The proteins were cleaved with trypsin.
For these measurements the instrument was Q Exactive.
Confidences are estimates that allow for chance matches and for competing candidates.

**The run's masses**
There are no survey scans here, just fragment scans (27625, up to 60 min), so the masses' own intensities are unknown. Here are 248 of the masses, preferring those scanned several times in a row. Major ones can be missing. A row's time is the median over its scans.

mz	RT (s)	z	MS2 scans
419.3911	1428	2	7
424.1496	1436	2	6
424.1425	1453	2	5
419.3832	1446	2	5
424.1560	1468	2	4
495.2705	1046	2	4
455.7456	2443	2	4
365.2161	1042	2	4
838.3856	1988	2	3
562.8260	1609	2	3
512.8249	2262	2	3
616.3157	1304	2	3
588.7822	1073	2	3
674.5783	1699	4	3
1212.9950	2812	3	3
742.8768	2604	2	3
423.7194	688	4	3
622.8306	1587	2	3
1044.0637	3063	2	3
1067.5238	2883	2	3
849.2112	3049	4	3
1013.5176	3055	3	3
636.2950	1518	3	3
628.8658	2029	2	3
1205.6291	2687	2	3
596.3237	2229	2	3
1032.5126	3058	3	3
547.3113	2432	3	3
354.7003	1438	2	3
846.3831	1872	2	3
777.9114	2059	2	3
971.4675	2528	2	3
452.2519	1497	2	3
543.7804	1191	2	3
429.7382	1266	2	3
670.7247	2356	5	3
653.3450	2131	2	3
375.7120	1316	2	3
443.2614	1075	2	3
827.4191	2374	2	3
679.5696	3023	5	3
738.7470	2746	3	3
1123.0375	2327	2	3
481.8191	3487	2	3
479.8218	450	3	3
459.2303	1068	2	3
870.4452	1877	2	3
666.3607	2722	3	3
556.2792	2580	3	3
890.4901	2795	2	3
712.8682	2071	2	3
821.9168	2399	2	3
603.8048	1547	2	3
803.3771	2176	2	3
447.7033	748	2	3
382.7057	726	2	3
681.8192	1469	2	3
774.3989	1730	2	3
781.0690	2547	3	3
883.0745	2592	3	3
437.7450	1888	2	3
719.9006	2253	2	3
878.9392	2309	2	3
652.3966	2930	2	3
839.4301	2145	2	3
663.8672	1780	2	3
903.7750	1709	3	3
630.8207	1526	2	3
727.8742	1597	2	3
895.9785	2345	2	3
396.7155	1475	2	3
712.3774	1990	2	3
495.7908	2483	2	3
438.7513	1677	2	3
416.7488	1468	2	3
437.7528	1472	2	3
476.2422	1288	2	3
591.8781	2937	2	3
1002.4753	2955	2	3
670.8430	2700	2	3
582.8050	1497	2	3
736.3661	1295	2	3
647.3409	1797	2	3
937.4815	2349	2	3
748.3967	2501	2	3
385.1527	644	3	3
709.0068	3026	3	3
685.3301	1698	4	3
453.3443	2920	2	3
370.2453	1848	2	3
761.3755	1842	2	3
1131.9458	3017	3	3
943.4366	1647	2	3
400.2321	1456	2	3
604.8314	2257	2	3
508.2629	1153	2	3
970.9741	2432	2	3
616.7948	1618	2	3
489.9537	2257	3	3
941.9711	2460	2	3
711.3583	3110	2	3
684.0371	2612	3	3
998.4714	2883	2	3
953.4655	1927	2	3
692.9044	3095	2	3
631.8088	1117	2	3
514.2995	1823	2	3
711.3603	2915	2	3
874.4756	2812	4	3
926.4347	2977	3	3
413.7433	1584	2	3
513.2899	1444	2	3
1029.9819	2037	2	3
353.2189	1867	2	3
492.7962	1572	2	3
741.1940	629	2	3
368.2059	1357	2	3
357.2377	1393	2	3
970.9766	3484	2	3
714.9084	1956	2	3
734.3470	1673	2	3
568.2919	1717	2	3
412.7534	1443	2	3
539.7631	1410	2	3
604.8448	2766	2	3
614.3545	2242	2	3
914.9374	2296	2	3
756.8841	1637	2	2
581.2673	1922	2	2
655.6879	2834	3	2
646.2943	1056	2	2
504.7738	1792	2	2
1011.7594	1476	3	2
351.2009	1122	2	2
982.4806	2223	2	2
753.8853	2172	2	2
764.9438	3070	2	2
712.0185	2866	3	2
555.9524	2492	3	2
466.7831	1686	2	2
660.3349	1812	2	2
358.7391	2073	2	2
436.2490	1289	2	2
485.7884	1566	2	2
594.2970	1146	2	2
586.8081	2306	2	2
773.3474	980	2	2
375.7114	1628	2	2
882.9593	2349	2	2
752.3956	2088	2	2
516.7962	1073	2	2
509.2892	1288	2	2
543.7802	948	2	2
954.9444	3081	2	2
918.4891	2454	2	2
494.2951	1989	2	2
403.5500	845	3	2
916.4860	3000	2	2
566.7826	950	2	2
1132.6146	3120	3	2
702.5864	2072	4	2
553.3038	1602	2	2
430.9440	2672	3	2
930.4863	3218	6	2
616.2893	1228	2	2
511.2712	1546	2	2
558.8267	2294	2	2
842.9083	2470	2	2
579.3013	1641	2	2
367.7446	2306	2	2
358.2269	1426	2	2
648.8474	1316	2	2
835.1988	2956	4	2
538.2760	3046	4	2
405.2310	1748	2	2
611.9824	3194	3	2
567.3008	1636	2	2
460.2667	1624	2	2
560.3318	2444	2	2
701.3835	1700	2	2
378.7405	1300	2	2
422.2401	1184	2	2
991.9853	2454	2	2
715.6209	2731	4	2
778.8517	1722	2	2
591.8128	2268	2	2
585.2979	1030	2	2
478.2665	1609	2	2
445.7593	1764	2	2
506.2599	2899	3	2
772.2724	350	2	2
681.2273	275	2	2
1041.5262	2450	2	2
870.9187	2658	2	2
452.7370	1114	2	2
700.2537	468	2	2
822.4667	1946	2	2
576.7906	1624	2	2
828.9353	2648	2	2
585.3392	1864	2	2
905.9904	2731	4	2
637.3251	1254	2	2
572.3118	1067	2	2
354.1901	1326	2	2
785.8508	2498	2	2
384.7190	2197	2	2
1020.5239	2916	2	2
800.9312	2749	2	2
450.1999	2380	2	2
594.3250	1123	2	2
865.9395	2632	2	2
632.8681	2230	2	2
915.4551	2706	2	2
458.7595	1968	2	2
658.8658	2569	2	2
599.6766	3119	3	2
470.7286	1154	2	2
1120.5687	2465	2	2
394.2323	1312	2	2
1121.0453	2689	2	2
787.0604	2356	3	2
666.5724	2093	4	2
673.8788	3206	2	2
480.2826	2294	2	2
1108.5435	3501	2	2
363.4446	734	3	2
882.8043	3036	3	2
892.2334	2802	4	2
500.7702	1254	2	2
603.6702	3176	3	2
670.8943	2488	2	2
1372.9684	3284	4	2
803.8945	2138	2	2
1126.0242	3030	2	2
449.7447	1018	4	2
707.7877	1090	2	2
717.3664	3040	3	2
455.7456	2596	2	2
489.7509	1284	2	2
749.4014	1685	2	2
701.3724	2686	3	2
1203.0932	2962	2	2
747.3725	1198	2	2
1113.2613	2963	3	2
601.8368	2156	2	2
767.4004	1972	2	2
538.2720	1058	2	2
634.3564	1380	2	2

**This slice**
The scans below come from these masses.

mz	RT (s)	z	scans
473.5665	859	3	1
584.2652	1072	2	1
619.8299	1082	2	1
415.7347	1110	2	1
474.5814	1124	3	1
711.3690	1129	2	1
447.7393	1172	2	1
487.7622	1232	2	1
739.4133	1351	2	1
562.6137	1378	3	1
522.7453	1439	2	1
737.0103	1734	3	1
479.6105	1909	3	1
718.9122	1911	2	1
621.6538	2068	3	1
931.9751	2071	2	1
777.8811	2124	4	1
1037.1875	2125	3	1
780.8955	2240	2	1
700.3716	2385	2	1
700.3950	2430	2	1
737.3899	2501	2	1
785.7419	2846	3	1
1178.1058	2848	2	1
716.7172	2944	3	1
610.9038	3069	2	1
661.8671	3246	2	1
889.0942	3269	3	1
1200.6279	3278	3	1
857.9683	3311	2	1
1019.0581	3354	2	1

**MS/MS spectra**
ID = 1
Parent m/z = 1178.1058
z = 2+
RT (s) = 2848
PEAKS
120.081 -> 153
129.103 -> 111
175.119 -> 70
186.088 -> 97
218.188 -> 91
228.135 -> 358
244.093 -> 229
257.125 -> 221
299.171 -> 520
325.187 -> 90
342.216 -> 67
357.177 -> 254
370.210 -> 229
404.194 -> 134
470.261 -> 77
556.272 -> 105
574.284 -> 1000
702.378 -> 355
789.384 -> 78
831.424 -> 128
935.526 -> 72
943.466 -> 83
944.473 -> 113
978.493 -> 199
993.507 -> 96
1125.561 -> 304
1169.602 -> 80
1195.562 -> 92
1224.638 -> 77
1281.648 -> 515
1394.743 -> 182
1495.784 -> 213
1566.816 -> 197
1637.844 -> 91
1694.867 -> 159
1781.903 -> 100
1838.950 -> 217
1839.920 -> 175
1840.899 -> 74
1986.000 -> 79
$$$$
Ion assignments:
574.284 y_6
702.378 y_7
831.424 y_8
978.493 y_9
1125.561 y_10
1224.638 y_11
1281.648 y_12
1394.743 y_13
1495.784 y_14
1566.816 y_15
1637.844 y_16
1694.867 y_17
1838.950 y_19
1986.000 y_20
993.507 y_20 2+
228.135 b_2
299.171 b_3
370.210 b_4
789.384 b_9
1781.903 b_18
129.103 y_1-H2O
556.272 y_6-H2O
943.466 b_11-H2O
342.216 a_4
1169.602 prec-NH3 2+
186.088 int NA
257.125 int NAA
404.194 int NAAF
120.081 immonium F
Proposed peptide: INAAFGSGAATIGVFFEKPGSEGK
Confidence: 0.99

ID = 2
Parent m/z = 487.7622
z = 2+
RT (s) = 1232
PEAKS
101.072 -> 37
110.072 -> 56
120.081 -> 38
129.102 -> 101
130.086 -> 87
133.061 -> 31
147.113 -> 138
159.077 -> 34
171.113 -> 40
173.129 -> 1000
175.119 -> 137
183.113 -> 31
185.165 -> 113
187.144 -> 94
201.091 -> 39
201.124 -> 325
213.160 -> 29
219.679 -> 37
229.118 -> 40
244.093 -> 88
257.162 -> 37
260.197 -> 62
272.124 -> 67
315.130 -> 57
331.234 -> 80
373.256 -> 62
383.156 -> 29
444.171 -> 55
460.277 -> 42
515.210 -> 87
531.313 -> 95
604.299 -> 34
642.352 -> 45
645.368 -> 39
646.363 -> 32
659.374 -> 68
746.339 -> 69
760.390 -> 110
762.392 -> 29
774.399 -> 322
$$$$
Ion assignments:
147.113 y_1
260.197 y_2
331.234 y_3
460.277 y_4
531.313 y_5
659.374 y_6
774.399 y_7
201.124 b_2
129.102 y_1-H2O
130.086 y_1-NH3
642.352 y_6-NH3
183.113 b_2-H2O
173.129 a_2
229.118 int LD
244.093 int DQ
272.124 int AEA
315.130 int DQA
444.171 int DQAE
101.072 immonium Q
Proposed peptide: SLDQAEAIK
Confidence: 0.99

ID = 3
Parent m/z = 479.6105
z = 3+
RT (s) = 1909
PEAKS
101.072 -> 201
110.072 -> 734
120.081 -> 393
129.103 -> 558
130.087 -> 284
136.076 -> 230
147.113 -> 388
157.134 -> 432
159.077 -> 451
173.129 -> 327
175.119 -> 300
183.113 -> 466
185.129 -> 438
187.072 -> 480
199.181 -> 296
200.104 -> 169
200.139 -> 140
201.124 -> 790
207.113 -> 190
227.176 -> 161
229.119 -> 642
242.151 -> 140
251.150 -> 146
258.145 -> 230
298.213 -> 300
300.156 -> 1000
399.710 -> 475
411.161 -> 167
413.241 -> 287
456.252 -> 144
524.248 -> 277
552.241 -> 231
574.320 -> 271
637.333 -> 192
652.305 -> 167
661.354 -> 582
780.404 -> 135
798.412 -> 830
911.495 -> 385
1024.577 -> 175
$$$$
Ion assignments:
147.113 y_1
574.320 y_5
661.354 y_6
798.412 y_7
399.710 y_7 2+
911.495 y_8
456.252 y_8 2+
1024.577 y_9
229.119 b_2
300.156 b_3
413.241 b_4
129.103 y_1-H2O
130.087 y_1-NH3
258.145 y_2-NH3
780.404 y_7-H2O
201.124 a_2
157.134 int AL-CO
159.077 int DA-CO
185.129 int AL
187.072 int DA
199.181 int LL-CO
227.176 int LL
242.151 int LQ
251.150 int IH
298.213 int ALL
411.161 int HSGE
101.072 immonium Q
110.072 immonium H
Proposed peptide: LDALLIHSGELQK
Confidence: 0.99

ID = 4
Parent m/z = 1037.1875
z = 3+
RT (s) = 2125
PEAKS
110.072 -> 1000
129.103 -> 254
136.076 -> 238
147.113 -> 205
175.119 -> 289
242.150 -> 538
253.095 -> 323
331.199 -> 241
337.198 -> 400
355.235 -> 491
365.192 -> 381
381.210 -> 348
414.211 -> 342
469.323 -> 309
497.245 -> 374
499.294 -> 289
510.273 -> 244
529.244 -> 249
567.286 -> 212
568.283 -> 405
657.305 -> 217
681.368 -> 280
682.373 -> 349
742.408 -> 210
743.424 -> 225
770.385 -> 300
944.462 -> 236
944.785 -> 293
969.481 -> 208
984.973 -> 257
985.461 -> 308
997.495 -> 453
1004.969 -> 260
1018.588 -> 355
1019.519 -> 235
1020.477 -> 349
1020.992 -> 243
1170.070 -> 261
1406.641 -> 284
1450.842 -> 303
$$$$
Ion assignments:
175.119 y_1
510.273 y_4
1406.641 y_12
984.973 y_18 2+
1020.477 y_19 2+
944.462 y_27 3+
414.211 b_3
529.244 b_4
657.305 b_6
770.385 b_7
969.481 b_9
242.150 int AGI
110.072 immonium H
136.076 immonium Y
Proposed peptide: IYHDAGIAQVAPVATGHGYTQQGFDTSFR via the M+2 peak
Confidence: 0.90

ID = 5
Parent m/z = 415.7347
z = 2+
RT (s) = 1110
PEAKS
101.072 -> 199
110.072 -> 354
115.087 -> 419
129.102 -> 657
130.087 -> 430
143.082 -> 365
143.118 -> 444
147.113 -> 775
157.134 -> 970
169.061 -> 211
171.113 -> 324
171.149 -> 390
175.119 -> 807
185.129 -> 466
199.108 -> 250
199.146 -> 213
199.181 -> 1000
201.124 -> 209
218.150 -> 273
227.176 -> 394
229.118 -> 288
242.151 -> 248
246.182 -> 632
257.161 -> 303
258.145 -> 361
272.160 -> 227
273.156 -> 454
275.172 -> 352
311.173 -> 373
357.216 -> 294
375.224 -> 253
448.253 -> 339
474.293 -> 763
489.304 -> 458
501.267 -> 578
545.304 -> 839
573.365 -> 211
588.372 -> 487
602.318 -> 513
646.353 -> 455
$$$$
Ion assignments:
147.113 y_1
246.182 y_2
375.224 y_3
474.293 y_4
229.118 b_2
129.102 y_1-H2O
130.087 y_1-NH3
357.216 y_3-H2O
201.124 a_2
101.072 immonium Q
Proposed peptide: LDQVEVK
Confidence: 0.45
Other contenders: EGAVVEVK (prob. 0.45)

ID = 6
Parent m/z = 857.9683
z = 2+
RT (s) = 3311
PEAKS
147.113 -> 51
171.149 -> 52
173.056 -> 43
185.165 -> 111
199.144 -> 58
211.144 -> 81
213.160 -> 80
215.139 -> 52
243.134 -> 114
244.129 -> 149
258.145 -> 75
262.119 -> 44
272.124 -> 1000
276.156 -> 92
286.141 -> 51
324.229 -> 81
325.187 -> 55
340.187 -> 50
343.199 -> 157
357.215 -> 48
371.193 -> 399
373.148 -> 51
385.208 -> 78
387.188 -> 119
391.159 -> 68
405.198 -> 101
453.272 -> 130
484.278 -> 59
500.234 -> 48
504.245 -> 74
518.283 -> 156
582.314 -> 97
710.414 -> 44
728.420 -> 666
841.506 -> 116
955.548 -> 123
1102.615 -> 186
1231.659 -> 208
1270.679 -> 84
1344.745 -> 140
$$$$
Ion assignments:
147.113 y_1
276.156 y_2
405.198 y_3
518.283 y_4
728.420 y_6
841.506 y_7
955.548 y_8
1102.615 y_9
1231.659 y_10
1344.745 y_11
173.056 b_2
272.124 b_3
371.193 b_4
484.278 b_5
258.145 y_2-H2O
387.188 y_3-H2O
710.414 y_6-H2O
244.129 a_3
343.199 a_4
171.149 int VV-CO
185.165 int VI-CO
199.144 int VV
211.144 int LP
213.160 int VI
215.139 int IE-CO
243.134 int IE
262.119 int FN
324.229 int LPL
325.187 int NLP
391.159 int EFN
453.272 int PLLE
504.245 int IEFN
582.314 int PLLEE
Proposed peptide: GDVVIEFNLPLLEEK
Confidence: 0.99

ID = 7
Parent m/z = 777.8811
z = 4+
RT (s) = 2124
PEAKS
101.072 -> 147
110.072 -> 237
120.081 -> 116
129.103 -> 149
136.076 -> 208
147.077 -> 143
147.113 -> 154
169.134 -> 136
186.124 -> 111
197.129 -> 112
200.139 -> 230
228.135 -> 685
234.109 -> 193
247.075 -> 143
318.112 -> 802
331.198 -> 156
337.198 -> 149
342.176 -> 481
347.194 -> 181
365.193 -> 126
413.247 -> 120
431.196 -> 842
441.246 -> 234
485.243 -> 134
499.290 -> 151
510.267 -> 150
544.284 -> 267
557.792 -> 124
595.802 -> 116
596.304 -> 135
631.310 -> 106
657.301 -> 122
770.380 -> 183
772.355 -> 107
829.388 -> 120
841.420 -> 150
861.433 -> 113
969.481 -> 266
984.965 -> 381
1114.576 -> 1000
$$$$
Ion assignments:
510.267 y_4
772.355 y_6
829.388 y_7
984.965 y_18 2+
657.301 b_6
770.380 b_7
841.420 b_8
969.481 b_9
485.243 b_9 2+
101.072 immonium Q
110.072 immonium H
120.081 immonium F
136.076 immonium Y
Proposed peptide: IYHDAGIAQVAPVATGHGYTQQGFDTSFR via the M+1 peak
Confidence: 0.90

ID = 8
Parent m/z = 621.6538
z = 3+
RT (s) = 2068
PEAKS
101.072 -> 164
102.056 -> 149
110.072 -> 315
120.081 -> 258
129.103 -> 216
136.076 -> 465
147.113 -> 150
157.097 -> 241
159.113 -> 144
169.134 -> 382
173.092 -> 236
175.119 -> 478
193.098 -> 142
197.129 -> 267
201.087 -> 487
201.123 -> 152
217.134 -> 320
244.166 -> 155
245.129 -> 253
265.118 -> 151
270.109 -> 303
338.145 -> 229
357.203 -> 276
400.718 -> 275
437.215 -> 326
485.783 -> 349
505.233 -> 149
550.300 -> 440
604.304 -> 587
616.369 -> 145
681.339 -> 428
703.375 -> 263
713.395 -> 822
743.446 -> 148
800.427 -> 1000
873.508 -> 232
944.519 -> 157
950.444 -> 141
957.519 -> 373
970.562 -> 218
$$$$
Ion assignments:
175.119 y_1
505.233 y_4
604.304 y_5
703.375 y_6
800.427 y_7
400.718 y_7 2+
201.087 b_2
338.145 b_3
437.215 b_4
550.300 b_5
681.339 b_6
950.444 b_9
173.092 a_2
169.134 int PV-CO
197.129 int PV
270.109 int PGD
101.072 immonium Q
102.056 immonium E
110.072 immonium H
Proposed peptide: AEHVLMPGDIPVVQSDR
Confidence: 0.99

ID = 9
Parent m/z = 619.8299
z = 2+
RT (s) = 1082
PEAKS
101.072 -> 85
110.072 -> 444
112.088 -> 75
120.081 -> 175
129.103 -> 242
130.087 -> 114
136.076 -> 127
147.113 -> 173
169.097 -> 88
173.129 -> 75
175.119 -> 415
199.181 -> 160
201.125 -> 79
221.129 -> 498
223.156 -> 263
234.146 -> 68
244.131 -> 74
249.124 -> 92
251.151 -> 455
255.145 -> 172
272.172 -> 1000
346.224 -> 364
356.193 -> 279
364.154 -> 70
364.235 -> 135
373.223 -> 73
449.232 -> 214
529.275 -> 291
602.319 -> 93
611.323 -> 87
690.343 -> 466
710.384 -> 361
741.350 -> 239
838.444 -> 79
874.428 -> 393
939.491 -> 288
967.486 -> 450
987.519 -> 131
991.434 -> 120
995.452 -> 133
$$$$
Ion assignments:
175.119 y_1
272.172 y_2
529.275 y_4
741.350 y_6
449.232 y_7 2+
710.384 b_6
838.444 b_7
967.486 b_8
255.145 y_2-NH3
995.452 y_8-NH3
199.181 a_2
939.491 a_8
101.072 immonium Q
112.088 immonium R-NH3
Proposed peptide: LIDRPDQEPR
Confidence: 0.99

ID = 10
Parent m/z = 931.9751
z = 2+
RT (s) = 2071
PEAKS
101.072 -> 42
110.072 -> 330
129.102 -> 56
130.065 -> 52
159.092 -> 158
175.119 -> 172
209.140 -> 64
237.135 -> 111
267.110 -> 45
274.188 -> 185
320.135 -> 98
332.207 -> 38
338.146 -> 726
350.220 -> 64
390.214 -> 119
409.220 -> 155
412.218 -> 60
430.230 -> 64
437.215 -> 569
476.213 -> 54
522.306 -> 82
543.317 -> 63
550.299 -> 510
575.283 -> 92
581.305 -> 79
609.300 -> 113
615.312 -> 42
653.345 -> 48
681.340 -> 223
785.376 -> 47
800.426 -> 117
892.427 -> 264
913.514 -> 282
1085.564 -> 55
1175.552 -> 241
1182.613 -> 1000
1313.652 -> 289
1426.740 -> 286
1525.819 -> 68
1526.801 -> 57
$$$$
The same neutral mass as scan 8, at another charge and at about the same time. Recurring here: scan 8's b_3, b_4, b_5, b_6, y_1 and y_7.
Ion assignments:
175.119 y_1
800.426 y_7
913.514 y_8
1085.564 y_10
1182.613 y_11
1313.652 y_12
1426.740 y_13
1525.819 y_14
338.146 b_3
437.215 b_4
550.299 b_5
681.340 b_6
320.135 b_3-H2O
409.220 a_4
522.306 a_5
653.345 a_6
209.140 int HV-CO
237.135 int HV
267.110 int EH
350.220 int HVL
101.072 immonium Q
110.072 immonium H
Proposed peptide: AEHVLMPGDIPVVQSDR
Confidence: 0.99

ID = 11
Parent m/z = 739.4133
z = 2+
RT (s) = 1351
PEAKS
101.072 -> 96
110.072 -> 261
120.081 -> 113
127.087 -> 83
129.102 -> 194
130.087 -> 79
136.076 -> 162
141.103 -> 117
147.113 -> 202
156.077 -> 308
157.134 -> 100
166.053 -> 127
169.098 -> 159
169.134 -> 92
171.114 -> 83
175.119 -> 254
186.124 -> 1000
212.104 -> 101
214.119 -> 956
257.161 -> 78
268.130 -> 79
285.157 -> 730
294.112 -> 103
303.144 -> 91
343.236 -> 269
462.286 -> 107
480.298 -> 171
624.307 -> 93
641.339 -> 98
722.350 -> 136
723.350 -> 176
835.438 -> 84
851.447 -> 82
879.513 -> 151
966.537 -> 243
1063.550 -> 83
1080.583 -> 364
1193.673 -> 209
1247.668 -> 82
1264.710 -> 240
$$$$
Ion assignments:
147.113 y_1
343.236 y_3
480.298 y_4
879.513 y_8
966.537 y_9
1080.583 y_10
1193.673 y_11
1264.710 y_12
214.119 b_2
285.157 b_3
129.102 y_1-H2O
130.087 y_1-NH3
462.286 y_4-H2O
1063.550 y_10-NH3
1247.668 y_12-NH3
268.130 b_3-NH3
186.124 a_2
257.161 a_3
171.114 int VA
101.072 immonium Q
110.072 immonium H
Proposed peptide: NVALNSGTLQHPVK
Confidence: 0.99

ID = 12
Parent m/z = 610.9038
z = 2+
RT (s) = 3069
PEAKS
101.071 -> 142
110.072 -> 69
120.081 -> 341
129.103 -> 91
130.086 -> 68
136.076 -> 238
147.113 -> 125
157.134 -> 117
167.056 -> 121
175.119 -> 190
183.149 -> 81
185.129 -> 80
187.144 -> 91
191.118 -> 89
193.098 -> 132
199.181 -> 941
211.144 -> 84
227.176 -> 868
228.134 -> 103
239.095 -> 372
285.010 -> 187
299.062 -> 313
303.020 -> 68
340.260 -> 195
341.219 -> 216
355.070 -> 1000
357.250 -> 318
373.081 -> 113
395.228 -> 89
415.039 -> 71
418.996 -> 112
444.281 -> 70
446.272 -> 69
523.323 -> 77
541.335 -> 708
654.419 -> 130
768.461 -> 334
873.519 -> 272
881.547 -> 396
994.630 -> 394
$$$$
Ion assignments:
147.113 y_1
357.250 y_3
444.281 y_4
541.335 y_5
654.419 y_6
768.461 y_7
881.547 y_8
994.630 y_9
227.176 b_2
340.260 b_3
129.103 y_1-H2O
130.086 y_1-NH3
523.323 y_5-H2O
199.181 a_2
183.149 int IP-CO
211.144 int IP
228.134 int LN
341.219 int LLN
395.228 int IPSP
Proposed peptide: LLLLNIPSPIK
Confidence: 0.99

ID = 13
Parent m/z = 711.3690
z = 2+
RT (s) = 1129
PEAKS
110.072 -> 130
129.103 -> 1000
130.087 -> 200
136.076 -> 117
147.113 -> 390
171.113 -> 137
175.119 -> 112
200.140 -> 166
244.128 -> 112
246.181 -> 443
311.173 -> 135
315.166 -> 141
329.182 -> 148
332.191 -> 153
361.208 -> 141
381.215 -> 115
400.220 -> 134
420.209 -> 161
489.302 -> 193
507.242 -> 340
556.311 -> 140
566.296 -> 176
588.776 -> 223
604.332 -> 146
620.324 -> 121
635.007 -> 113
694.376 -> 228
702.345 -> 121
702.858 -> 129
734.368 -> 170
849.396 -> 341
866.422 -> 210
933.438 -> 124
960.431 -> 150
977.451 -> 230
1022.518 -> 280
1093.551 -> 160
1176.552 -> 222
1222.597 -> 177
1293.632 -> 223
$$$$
Ion assignments:
147.113 y_1
246.181 y_2
361.208 y_3
489.302 y_4
604.332 y_5
866.422 y_7
1022.518 y_9
1093.551 y_10
1222.597 y_11
1293.632 y_12
200.140 b_2
329.182 b_3
400.220 b_4
556.311 b_6
933.438 b_9
1176.552 b_11
588.776 b_11 2+
129.103 y_1-H2O
130.087 y_1-NH3
849.396 y_7-NH3
311.173 b_3-H2O
702.858 prec-NH3 2+
244.128 int DK
Proposed peptide: KAEAGVFDDKDVK
Confidence: 0.99
Likely co-fragmented peptide: LGDGTQDNLSGSEK, 2+, precursor 710.83. Ions: b_2 171.113, y_4 420.209, y_5 507.242, y_6 620.324, y_7 734.368, y_9 977.451

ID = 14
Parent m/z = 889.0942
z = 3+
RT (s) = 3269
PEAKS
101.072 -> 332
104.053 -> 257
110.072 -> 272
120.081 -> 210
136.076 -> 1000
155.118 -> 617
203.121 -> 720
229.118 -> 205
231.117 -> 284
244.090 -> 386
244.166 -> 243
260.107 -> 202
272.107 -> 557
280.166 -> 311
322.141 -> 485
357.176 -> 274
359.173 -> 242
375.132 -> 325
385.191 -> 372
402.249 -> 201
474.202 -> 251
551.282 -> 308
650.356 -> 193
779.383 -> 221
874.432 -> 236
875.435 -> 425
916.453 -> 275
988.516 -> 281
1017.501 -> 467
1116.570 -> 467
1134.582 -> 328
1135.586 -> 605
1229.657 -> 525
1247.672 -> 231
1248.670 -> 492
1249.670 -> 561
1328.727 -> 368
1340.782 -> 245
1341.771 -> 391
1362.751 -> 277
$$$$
Ion assignments:
551.282 y_5
650.356 y_6
916.453 y_8
1017.501 y_9
1116.570 y_10
1229.657 y_11
1328.727 y_12
231.117 b_2
359.173 b_3
474.202 b_4
203.121 a_2
357.176 int QDL
375.132 int MQD
101.072 immonium Q
104.053 immonium M
110.072 immonium H
120.081 immonium F
Proposed peptide: VMQDLAEEGMTMVIVTHEVGFAEK via the M+1 peak
Confidence: 0.90

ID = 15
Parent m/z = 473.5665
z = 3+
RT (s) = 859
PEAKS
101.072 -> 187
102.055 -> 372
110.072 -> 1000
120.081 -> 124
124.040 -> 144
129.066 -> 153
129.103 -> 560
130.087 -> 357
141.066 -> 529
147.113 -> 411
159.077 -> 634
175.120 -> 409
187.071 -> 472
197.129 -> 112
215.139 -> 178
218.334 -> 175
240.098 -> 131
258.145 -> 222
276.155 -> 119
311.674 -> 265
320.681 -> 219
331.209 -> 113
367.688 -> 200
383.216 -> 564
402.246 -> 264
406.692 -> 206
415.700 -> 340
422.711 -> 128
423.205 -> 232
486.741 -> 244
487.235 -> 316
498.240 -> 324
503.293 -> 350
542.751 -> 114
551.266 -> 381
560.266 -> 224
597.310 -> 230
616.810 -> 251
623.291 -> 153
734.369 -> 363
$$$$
Ion assignments:
175.120 y_1
383.216 y_3
498.240 y_4
597.310 y_5
734.369 y_6
367.688 y_6 2+
560.266 y_9 2+
616.810 y_10 2+
187.071 b_2
422.711 y_7-H2O 2+
423.205 y_7-NH3 2+
486.741 y_8-H2O 2+
487.235 y_8-NH3 2+
551.266 y_9-H2O 2+
159.077 a_2
101.072 immonium Q
102.055 immonium E
110.072 immonium H
Proposed peptide: GELEQQHVDHAR
Confidence: 0.99

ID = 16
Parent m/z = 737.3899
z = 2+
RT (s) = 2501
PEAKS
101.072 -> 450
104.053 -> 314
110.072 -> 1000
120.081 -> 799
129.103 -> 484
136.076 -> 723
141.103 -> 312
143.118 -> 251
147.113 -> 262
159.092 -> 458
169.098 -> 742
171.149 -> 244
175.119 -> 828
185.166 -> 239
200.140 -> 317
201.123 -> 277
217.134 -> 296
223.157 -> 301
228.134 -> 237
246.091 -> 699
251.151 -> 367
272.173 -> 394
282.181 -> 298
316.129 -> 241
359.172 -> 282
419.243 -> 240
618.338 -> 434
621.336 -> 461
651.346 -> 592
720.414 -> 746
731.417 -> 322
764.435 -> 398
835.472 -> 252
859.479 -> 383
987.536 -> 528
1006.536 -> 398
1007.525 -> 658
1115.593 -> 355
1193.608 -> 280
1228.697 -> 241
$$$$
Ion assignments:
175.119 y_1
272.173 y_2
419.243 y_3
618.338 y_5
731.417 y_6
859.479 y_7
987.536 y_8
1115.593 y_9
1228.697 y_10
246.091 b_2
359.172 b_3
101.072 immonium Q
104.053 immonium M
120.081 immonium F
Proposed peptide: MNLQQQLAQFPR
Confidence: 0.99
Likely co-fragmented peptide: HIEIQVLADGQGNAIYLAER, 3+, precursor 737.39. Ions: b_2 251.151, b_5 621.336, y_5 651.346, y_6 764.435, y_7 835.472, y_9 1006.536

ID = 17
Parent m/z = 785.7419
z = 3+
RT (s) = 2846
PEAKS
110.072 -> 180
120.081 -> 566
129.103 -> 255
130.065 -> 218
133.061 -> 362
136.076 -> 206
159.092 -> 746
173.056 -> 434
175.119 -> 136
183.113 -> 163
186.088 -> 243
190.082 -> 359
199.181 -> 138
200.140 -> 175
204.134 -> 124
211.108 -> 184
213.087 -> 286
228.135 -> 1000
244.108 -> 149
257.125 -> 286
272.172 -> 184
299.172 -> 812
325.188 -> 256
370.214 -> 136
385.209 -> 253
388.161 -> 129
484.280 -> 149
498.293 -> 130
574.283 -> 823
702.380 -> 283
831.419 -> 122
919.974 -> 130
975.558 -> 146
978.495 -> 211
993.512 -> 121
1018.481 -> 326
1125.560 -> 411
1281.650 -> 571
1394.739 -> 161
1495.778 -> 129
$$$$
Same neutral mass as scan 1, at another charge and at about the same time. Shared peaks include scan 1's y_7, y_8, y_9, y_10, y_12, y_13, y_14 and y_20 2+.
Ion assignments:
204.134 y_2
574.283 y_6
702.380 y_7
831.419 y_8
978.495 y_9
1125.560 y_10
1281.650 y_12
1394.739 y_13
1495.778 y_14
919.974 y_19 2+
993.512 y_20 2+
228.135 b_2
299.172 b_3
370.214 b_4
129.103 y_1-H2O
211.108 b_2-NH3
200.140 a_2
186.088 int NA
257.125 int NAA
120.081 immonium F
Proposed peptide: INAAFGSGAATIGVFFEKPGSEGK
Confidence: 0.99

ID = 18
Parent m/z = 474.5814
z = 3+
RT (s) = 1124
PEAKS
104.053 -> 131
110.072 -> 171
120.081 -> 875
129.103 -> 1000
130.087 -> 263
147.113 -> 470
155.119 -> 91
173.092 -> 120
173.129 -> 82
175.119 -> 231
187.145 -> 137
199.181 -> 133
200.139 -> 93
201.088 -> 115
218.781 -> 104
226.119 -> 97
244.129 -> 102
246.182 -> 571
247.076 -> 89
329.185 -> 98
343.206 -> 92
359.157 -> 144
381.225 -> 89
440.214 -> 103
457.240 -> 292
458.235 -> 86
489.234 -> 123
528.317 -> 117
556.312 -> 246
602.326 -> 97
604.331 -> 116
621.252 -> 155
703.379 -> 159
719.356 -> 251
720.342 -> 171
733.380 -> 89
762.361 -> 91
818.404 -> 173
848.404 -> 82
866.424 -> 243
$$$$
Same neutral mass as scan 13, at another charge and at about the same time. Recurring here: that scan's b_2, b_3, b_6, y_1, y_2, y_5 and y_7.
Ion assignments:
147.113 y_1
246.182 y_2
604.331 y_5
719.356 y_6
866.424 y_7
200.139 b_2
329.185 b_3
457.240 b_5
556.312 b_6
703.379 b_7
818.404 b_8
129.103 y_1-H2O
130.087 y_1-NH3
440.214 b_5-NH3
528.317 a_6
173.092 int AE-CO
201.088 int AE
244.129 int DK
359.157 int DDK
120.081 immonium F
Proposed peptide: KAEAGVFDDKDVK
Confidence: 0.99

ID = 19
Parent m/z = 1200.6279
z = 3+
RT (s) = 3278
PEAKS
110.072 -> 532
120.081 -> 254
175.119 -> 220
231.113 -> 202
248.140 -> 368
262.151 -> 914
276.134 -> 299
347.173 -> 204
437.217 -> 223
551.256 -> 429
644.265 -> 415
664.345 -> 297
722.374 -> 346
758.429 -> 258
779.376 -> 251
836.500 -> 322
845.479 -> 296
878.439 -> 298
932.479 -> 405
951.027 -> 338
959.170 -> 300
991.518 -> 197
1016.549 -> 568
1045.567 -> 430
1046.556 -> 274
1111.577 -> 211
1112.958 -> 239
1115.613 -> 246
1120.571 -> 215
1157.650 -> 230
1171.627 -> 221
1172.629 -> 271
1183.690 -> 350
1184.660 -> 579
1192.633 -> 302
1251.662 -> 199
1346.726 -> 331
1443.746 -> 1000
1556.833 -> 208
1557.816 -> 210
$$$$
Ion assignments:
845.479 y_9
1016.549 y_12
1115.613 y_13
1172.629 y_14
1443.746 y_16
722.374 y_16 2+
1556.833 y_17
276.134 b_2
347.173 b_3
644.265 b_6-NH3
248.140 a_2
110.072 immonium H
120.081 immonium F
Proposed peptide: QFAEQGIVVDAQHPLFVYLPC[Propionamide]GVGGGPGGVAFGLK via the M+1 peak
Confidence: 0.60
Other contenders: something unlisted (prob. 0.40)

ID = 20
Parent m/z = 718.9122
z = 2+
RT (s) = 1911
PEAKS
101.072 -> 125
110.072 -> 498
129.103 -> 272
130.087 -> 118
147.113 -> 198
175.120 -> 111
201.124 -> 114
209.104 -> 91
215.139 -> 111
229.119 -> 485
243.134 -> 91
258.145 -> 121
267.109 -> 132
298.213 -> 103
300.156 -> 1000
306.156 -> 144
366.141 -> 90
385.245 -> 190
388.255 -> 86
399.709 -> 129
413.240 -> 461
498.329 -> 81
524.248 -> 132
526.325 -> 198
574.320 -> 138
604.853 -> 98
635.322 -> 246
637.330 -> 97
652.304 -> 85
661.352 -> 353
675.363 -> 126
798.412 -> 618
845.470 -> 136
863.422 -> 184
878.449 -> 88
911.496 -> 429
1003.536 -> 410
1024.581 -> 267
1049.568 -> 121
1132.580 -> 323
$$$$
Same neutral mass as scan 3, in a different charge state and at about the same time. Shared peaks include that scan's b_4, y_1, y_5, y_6, y_7, y_7 2+, y_8 and y_9.
Ion assignments:
147.113 y_1
388.255 y_3
574.320 y_5
661.352 y_6
798.412 y_7
399.709 y_7 2+
911.496 y_8
1024.581 y_9
604.853 y_11 2+
229.119 b_2
300.156 b_3
413.240 b_4
526.325 b_5
1049.568 b_10
129.103 y_1-H2O
130.087 y_1-NH3
258.145 y_2-NH3
201.124 a_2
385.245 a_4
498.329 a_5
215.139 int EL-CO
243.134 int EL
298.213 int ALL
101.072 immonium Q
110.072 immonium H
Proposed peptide: LDALLIHSGELQK
Confidence: 0.99

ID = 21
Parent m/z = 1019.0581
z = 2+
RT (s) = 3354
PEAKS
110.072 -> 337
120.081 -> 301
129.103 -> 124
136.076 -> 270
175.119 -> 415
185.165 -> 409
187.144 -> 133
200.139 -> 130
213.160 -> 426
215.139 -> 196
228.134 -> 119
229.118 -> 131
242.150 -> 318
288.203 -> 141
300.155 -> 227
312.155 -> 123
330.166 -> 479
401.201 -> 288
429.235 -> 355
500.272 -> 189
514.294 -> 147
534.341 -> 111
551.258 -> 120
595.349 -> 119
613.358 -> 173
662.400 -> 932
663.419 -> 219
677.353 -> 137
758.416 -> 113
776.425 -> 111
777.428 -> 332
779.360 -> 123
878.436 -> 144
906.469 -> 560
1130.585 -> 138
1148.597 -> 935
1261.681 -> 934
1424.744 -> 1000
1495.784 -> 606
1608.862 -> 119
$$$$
Ion assignments:
175.119 y_1
288.203 y_2
534.341 y_4
662.400 y_6
777.428 y_7
906.469 y_8
1148.597 y_10
1261.681 y_11
1424.744 y_12
1495.784 y_13
1608.862 y_14
213.160 b_2
429.235 b_4
613.358 b_6
776.425 b_7
1130.585 y_10-H2O
595.349 b_6-H2O
758.416 b_7-H2O
185.165 a_2
187.144 int LT-CO
215.139 int LT
229.118 int DL
300.155 int DLA
312.155 int LTD-H2O
330.166 int LTD
401.201 int TDLA
120.081 immonium F
136.076 immonium Y
Proposed peptide: VLTDLAYLEIEDGAFVLR
Confidence: 0.90

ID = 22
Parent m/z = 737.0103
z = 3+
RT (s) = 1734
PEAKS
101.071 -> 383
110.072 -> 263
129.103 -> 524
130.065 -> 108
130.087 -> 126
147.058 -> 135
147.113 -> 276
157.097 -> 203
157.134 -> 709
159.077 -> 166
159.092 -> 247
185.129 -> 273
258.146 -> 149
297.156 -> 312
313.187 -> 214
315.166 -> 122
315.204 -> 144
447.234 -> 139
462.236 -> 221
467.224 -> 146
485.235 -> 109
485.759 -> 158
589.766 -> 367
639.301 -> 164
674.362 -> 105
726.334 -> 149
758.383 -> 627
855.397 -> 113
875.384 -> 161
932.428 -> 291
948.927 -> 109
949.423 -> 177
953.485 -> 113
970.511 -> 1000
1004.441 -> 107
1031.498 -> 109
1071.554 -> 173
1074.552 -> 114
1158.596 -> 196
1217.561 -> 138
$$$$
Ion assignments:
147.113 y_1
462.236 y_3
758.383 y_6
932.428 y_7
1031.498 y_8
1217.561 y_10
875.384 y_14 2+
948.927 y_15 2+
185.129 b_2
313.187 b_3
855.397 b_7
589.766 b_10 2+
639.301 b_11 2+
129.103 y_1-H2O
130.087 y_1-NH3
258.146 y_2-H2O
1004.441 y_16-NH3 2+
157.134 a_2
297.156 int PAQ
101.071 immonium Q
110.072 immonium H
159.092 immonium W
949.423 y_15 2+ M+1
Proposed peptide: ALQFHEEHGEVC[Propionamide]PAQWEK
Confidence: 0.99

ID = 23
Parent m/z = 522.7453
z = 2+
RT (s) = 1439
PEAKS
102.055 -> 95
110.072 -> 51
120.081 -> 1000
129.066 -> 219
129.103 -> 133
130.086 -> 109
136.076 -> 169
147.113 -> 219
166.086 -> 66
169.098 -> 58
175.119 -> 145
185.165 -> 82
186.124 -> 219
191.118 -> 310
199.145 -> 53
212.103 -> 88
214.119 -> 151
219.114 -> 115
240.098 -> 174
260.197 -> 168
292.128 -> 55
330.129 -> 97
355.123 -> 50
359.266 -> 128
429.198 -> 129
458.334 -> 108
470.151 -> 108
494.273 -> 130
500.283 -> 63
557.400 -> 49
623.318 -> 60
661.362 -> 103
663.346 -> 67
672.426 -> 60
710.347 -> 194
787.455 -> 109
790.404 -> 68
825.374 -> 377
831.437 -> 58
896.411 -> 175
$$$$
Ion assignments:
175.119 y_1
494.273 y_4
623.318 y_5
710.347 y_6
825.374 y_7
896.411 y_8
219.114 b_2
191.118 a_2
102.055 immonium E
120.081 immonium F
Proposed peptide: FADSEATFR via the M+1 peak
Confidence: 0.50
Other contenders: FADSETAFR via the M+1 peak (prob. 0.45)

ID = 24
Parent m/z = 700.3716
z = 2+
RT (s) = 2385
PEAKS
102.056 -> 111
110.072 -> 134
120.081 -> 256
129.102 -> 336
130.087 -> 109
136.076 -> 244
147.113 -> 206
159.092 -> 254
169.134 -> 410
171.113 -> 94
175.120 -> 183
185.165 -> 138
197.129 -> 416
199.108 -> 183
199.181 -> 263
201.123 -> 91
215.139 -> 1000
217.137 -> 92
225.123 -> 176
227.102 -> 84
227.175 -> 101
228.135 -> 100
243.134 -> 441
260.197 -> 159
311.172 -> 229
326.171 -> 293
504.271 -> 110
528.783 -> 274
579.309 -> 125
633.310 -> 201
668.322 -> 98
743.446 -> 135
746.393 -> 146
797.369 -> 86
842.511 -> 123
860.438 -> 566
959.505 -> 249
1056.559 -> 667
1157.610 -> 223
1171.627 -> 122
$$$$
Ion assignments:
147.113 y_1
260.197 y_2
504.271 y_4
633.310 y_5
746.393 y_6
860.438 y_7
959.505 y_8
1056.559 y_9
528.783 y_9 2+
1157.610 y_10
579.309 y_10 2+
243.134 b_2
129.102 y_1-H2O
130.087 y_1-NH3
225.123 b_2-H2O
326.171 b_3-H2O
102.056 a_1
215.139 a_2
169.134 int PV-CO
171.113 int TP-CO
197.129 int PV
199.108 int TP
228.135 int NI
311.172 int PVN
668.322 int PVNIED
Proposed peptide: EITPVNIEDELK
Confidence: 0.99

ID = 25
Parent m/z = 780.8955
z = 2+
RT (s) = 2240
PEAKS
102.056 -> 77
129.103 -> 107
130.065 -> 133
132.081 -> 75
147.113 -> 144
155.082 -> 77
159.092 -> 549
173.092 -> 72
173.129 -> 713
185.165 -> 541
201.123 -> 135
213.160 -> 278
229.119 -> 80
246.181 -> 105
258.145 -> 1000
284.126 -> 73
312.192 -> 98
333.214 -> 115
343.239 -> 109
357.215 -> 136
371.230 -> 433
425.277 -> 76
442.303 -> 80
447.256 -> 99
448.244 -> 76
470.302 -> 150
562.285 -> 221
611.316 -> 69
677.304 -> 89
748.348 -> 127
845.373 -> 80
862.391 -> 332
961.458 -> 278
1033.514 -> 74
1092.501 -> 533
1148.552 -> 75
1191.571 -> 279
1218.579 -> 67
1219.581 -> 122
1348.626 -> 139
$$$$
Ion assignments: none made
Proposed peptide: unknown

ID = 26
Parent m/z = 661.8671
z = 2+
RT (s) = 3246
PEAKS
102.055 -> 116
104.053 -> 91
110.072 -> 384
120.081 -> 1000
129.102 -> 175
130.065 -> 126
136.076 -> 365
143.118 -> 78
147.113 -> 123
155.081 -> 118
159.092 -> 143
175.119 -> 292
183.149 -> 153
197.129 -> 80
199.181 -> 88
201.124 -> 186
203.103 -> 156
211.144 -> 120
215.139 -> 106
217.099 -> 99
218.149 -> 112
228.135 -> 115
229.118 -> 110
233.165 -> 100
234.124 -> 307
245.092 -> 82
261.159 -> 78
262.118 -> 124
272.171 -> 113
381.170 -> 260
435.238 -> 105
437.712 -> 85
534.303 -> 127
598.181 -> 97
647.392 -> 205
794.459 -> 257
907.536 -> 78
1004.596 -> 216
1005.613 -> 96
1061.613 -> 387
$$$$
Ion assignments:
175.119 y_1
272.171 y_2
435.238 y_3
534.303 y_4
647.392 y_5
794.459 y_6
907.536 y_7
1004.596 y_8
1061.613 y_9
262.118 b_2
245.092 b_2-NH3
234.124 a_2
155.081 int GP
183.149 int PL-CO
211.144 int PL
233.165 int LF-CO
261.159 int LF
120.081 immonium F
136.076 immonium Y
Proposed peptide: NFGPLFLVYPR
Confidence: 0.99

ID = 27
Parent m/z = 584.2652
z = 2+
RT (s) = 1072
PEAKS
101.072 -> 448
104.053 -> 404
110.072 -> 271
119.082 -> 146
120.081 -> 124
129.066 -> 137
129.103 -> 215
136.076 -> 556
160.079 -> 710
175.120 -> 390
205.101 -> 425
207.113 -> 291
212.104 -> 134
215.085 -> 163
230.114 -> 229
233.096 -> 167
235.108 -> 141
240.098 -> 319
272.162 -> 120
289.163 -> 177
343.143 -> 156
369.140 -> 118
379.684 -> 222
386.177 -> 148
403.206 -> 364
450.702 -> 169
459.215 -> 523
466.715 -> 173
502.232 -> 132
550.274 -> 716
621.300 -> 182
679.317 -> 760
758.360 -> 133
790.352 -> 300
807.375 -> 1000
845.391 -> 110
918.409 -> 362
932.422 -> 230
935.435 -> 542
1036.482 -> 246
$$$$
Ion assignments:
175.120 y_1
289.163 y_2
403.206 y_3
550.274 y_4
679.317 y_5
807.375 y_6
935.435 y_7
1036.482 y_8
233.096 b_2
386.177 y_3-NH3
790.352 y_6-NH3
918.409 y_7-NH3
459.215 y_7-H2O 2+
215.085 b_2-H2O
343.143 b_3-H2O
205.101 a_2
212.104 int TQ-H2O
230.114 int TQ
101.072 immonium Q
104.053 immonium M
120.081 immonium F
Proposed peptide: MTQQEFNNR
Confidence: 0.99

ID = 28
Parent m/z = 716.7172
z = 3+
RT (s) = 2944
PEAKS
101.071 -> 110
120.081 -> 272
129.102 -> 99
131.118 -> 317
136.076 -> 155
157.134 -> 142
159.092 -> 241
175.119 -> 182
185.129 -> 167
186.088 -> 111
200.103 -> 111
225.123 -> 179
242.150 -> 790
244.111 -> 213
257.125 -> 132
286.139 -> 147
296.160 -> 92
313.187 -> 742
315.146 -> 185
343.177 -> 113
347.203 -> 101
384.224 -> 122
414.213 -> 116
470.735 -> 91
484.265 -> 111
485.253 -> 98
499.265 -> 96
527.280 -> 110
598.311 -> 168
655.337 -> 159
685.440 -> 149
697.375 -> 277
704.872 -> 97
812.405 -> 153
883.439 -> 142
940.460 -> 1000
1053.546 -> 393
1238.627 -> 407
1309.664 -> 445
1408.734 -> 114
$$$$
Ion assignments:
175.119 y_1
347.203 y_3
484.265 y_4
598.311 y_5
697.375 y_6
812.405 y_7
883.439 y_8
940.460 y_9
470.735 y_9 2+
1053.546 y_10
527.280 y_10 2+
1238.627 y_12
1309.664 y_13
655.337 y_13 2+
1408.734 y_14
704.872 y_14 2+
242.150 b_2
313.187 b_3
225.123 b_2-NH3
296.160 b_3-NH3
157.134 int AL-CO
185.129 int AL
186.088 int GQ
200.103 int QA
257.125 int AGQ
286.139 int ADV
315.146 int AGW
343.177 int GWV
384.224 int QALA
414.213 int AGWV
101.071 immonium Q
159.092 immonium W
Proposed peptide: IQALAGWVAGQIGADVNHATR
Confidence: 0.99

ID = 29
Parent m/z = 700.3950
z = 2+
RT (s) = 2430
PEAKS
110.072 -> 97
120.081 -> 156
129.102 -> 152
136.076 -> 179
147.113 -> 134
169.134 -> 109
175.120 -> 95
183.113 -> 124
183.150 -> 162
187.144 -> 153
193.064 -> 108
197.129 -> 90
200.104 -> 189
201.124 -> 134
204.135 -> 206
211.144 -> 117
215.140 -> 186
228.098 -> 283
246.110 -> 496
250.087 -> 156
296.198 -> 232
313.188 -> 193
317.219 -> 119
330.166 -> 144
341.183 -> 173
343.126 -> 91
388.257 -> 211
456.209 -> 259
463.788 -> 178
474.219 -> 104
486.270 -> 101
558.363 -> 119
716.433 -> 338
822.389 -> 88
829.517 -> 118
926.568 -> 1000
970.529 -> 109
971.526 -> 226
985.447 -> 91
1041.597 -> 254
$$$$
Ion assignments:
147.113 y_1
204.135 y_2
317.219 y_3
388.257 y_4
558.363 y_6
716.433 y_8
829.517 y_9
926.568 y_10
463.788 y_10 2+
1041.597 y_11
246.110 b_3
474.219 b_5
129.102 y_1-H2O
228.098 b_3-H2O
341.183 b_4-H2O
456.209 b_5-H2O
183.150 int PL-CO
187.144 int TL-CO
197.129 int TL-H2O
211.144 int PL
215.140 int TL
330.166 int TLD
Proposed peptide: SGTLDPLGTGIALGK
Confidence: 0.99

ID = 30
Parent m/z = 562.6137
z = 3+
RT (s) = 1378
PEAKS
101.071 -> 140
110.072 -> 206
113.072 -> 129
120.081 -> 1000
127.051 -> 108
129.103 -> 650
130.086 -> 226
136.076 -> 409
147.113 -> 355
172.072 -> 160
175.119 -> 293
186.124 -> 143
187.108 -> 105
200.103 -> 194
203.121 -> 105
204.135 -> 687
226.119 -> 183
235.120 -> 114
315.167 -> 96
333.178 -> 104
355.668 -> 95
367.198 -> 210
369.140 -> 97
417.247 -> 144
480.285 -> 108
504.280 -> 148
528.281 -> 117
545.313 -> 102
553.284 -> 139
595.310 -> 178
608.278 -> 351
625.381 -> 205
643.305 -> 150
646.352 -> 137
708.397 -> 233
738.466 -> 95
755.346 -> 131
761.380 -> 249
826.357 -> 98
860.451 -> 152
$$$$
Ion assignments:
147.113 y_1
417.247 y_4
545.313 y_5
646.352 y_6
761.380 y_7
860.451 y_8
608.278 b_5
755.346 b_6
129.103 y_1-H2O
130.086 y_1-NH3
528.281 y_5-NH3
315.167 y_6-NH3 2+
101.071 immonium Q
110.072 immonium H
120.081 immonium F
Proposed peptide: EHLNNFAVDTQAQAK
Confidence: 0.99
Likely co-fragmented peptide: DGNKLDLYGK, 2+, precursor 561.79. Ions: y_2 204.135, y_3 367.198, y_4 480.285, y_5 595.310, b_6 643.305, y_6 708.397

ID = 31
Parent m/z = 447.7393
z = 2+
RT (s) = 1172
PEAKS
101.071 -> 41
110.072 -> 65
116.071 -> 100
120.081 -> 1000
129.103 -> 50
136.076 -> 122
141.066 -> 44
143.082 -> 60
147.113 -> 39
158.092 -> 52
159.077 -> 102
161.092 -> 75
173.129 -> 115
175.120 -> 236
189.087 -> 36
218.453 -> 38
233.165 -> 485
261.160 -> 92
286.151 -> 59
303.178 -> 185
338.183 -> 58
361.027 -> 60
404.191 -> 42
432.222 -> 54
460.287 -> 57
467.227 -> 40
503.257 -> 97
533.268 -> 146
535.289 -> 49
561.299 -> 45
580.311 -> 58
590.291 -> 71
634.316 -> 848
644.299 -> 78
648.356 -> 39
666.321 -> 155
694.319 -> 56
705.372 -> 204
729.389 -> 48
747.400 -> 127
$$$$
Ion assignments:
175.120 y_1
303.178 y_2
432.222 y_3
533.268 y_4
634.316 y_5
747.400 y_6
261.160 b_2
158.092 y_1-NH3
286.151 y_2-NH3
729.389 y_6-H2O
233.165 a_2
101.071 immonium Q
120.081 immonium F
Proposed peptide: FLTTEQR
Confidence: 0.99

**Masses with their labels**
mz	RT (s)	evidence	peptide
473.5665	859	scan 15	GELEQQHVDHAR
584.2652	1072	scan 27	MTQQEFNNR
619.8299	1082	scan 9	LIDRPDQEPR
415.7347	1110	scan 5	LDQVEVK (only a guess)
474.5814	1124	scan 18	KAEAGVFDDKDVK
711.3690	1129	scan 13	KAEAGVFDDKDVK
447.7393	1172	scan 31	FLTTEQR
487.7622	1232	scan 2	SLDQAEAIK
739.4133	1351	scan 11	NVALNSGTLQHPVK
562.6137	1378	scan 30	EHLNNFAVDTQAQAK
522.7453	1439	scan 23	FADSEATFR via the M+1 peak (uncertain)
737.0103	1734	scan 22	ALQFHEEHGEVC[Propionamide]PAQWEK
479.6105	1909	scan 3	LDALLIHSGELQK
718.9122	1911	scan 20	LDALLIHSGELQK
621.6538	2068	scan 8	AEHVLMPGDIPVVQSDR
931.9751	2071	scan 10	AEHVLMPGDIPVVQSDR
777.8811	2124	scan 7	IYHDAGIAQVAPVATGHGYTQQGFDTSFR via the M+1 peak
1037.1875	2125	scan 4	IYHDAGIAQVAPVATGHGYTQQGFDTSFR via the M+2 peak
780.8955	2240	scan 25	no label
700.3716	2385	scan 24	EITPVNIEDELK
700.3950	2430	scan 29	SGTLDPLGTGIALGK
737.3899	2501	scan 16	MNLQQQLAQFPR
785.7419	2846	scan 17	INAAFGSGAATIGVFFEKPGSEGK
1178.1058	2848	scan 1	INAAFGSGAATIGVFFEKPGSEGK
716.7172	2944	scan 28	IQALAGWVAGQIGADVNHATR
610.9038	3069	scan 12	LLLLNIPSPIK
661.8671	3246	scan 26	NFGPLFLVYPR
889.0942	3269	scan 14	VMQDLAEEGMTMVIVTHEVGFAEK via the M+1 peak
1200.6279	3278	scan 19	QFAEQGIVVDAQHPLFVYLPC[Propionamide]GVGGGPGGVAFGLK via the M+1 peak (uncertain)
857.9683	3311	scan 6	GDVVIEFNLPLLEEK
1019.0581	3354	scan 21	VLTDLAYLEIEDGAFVLR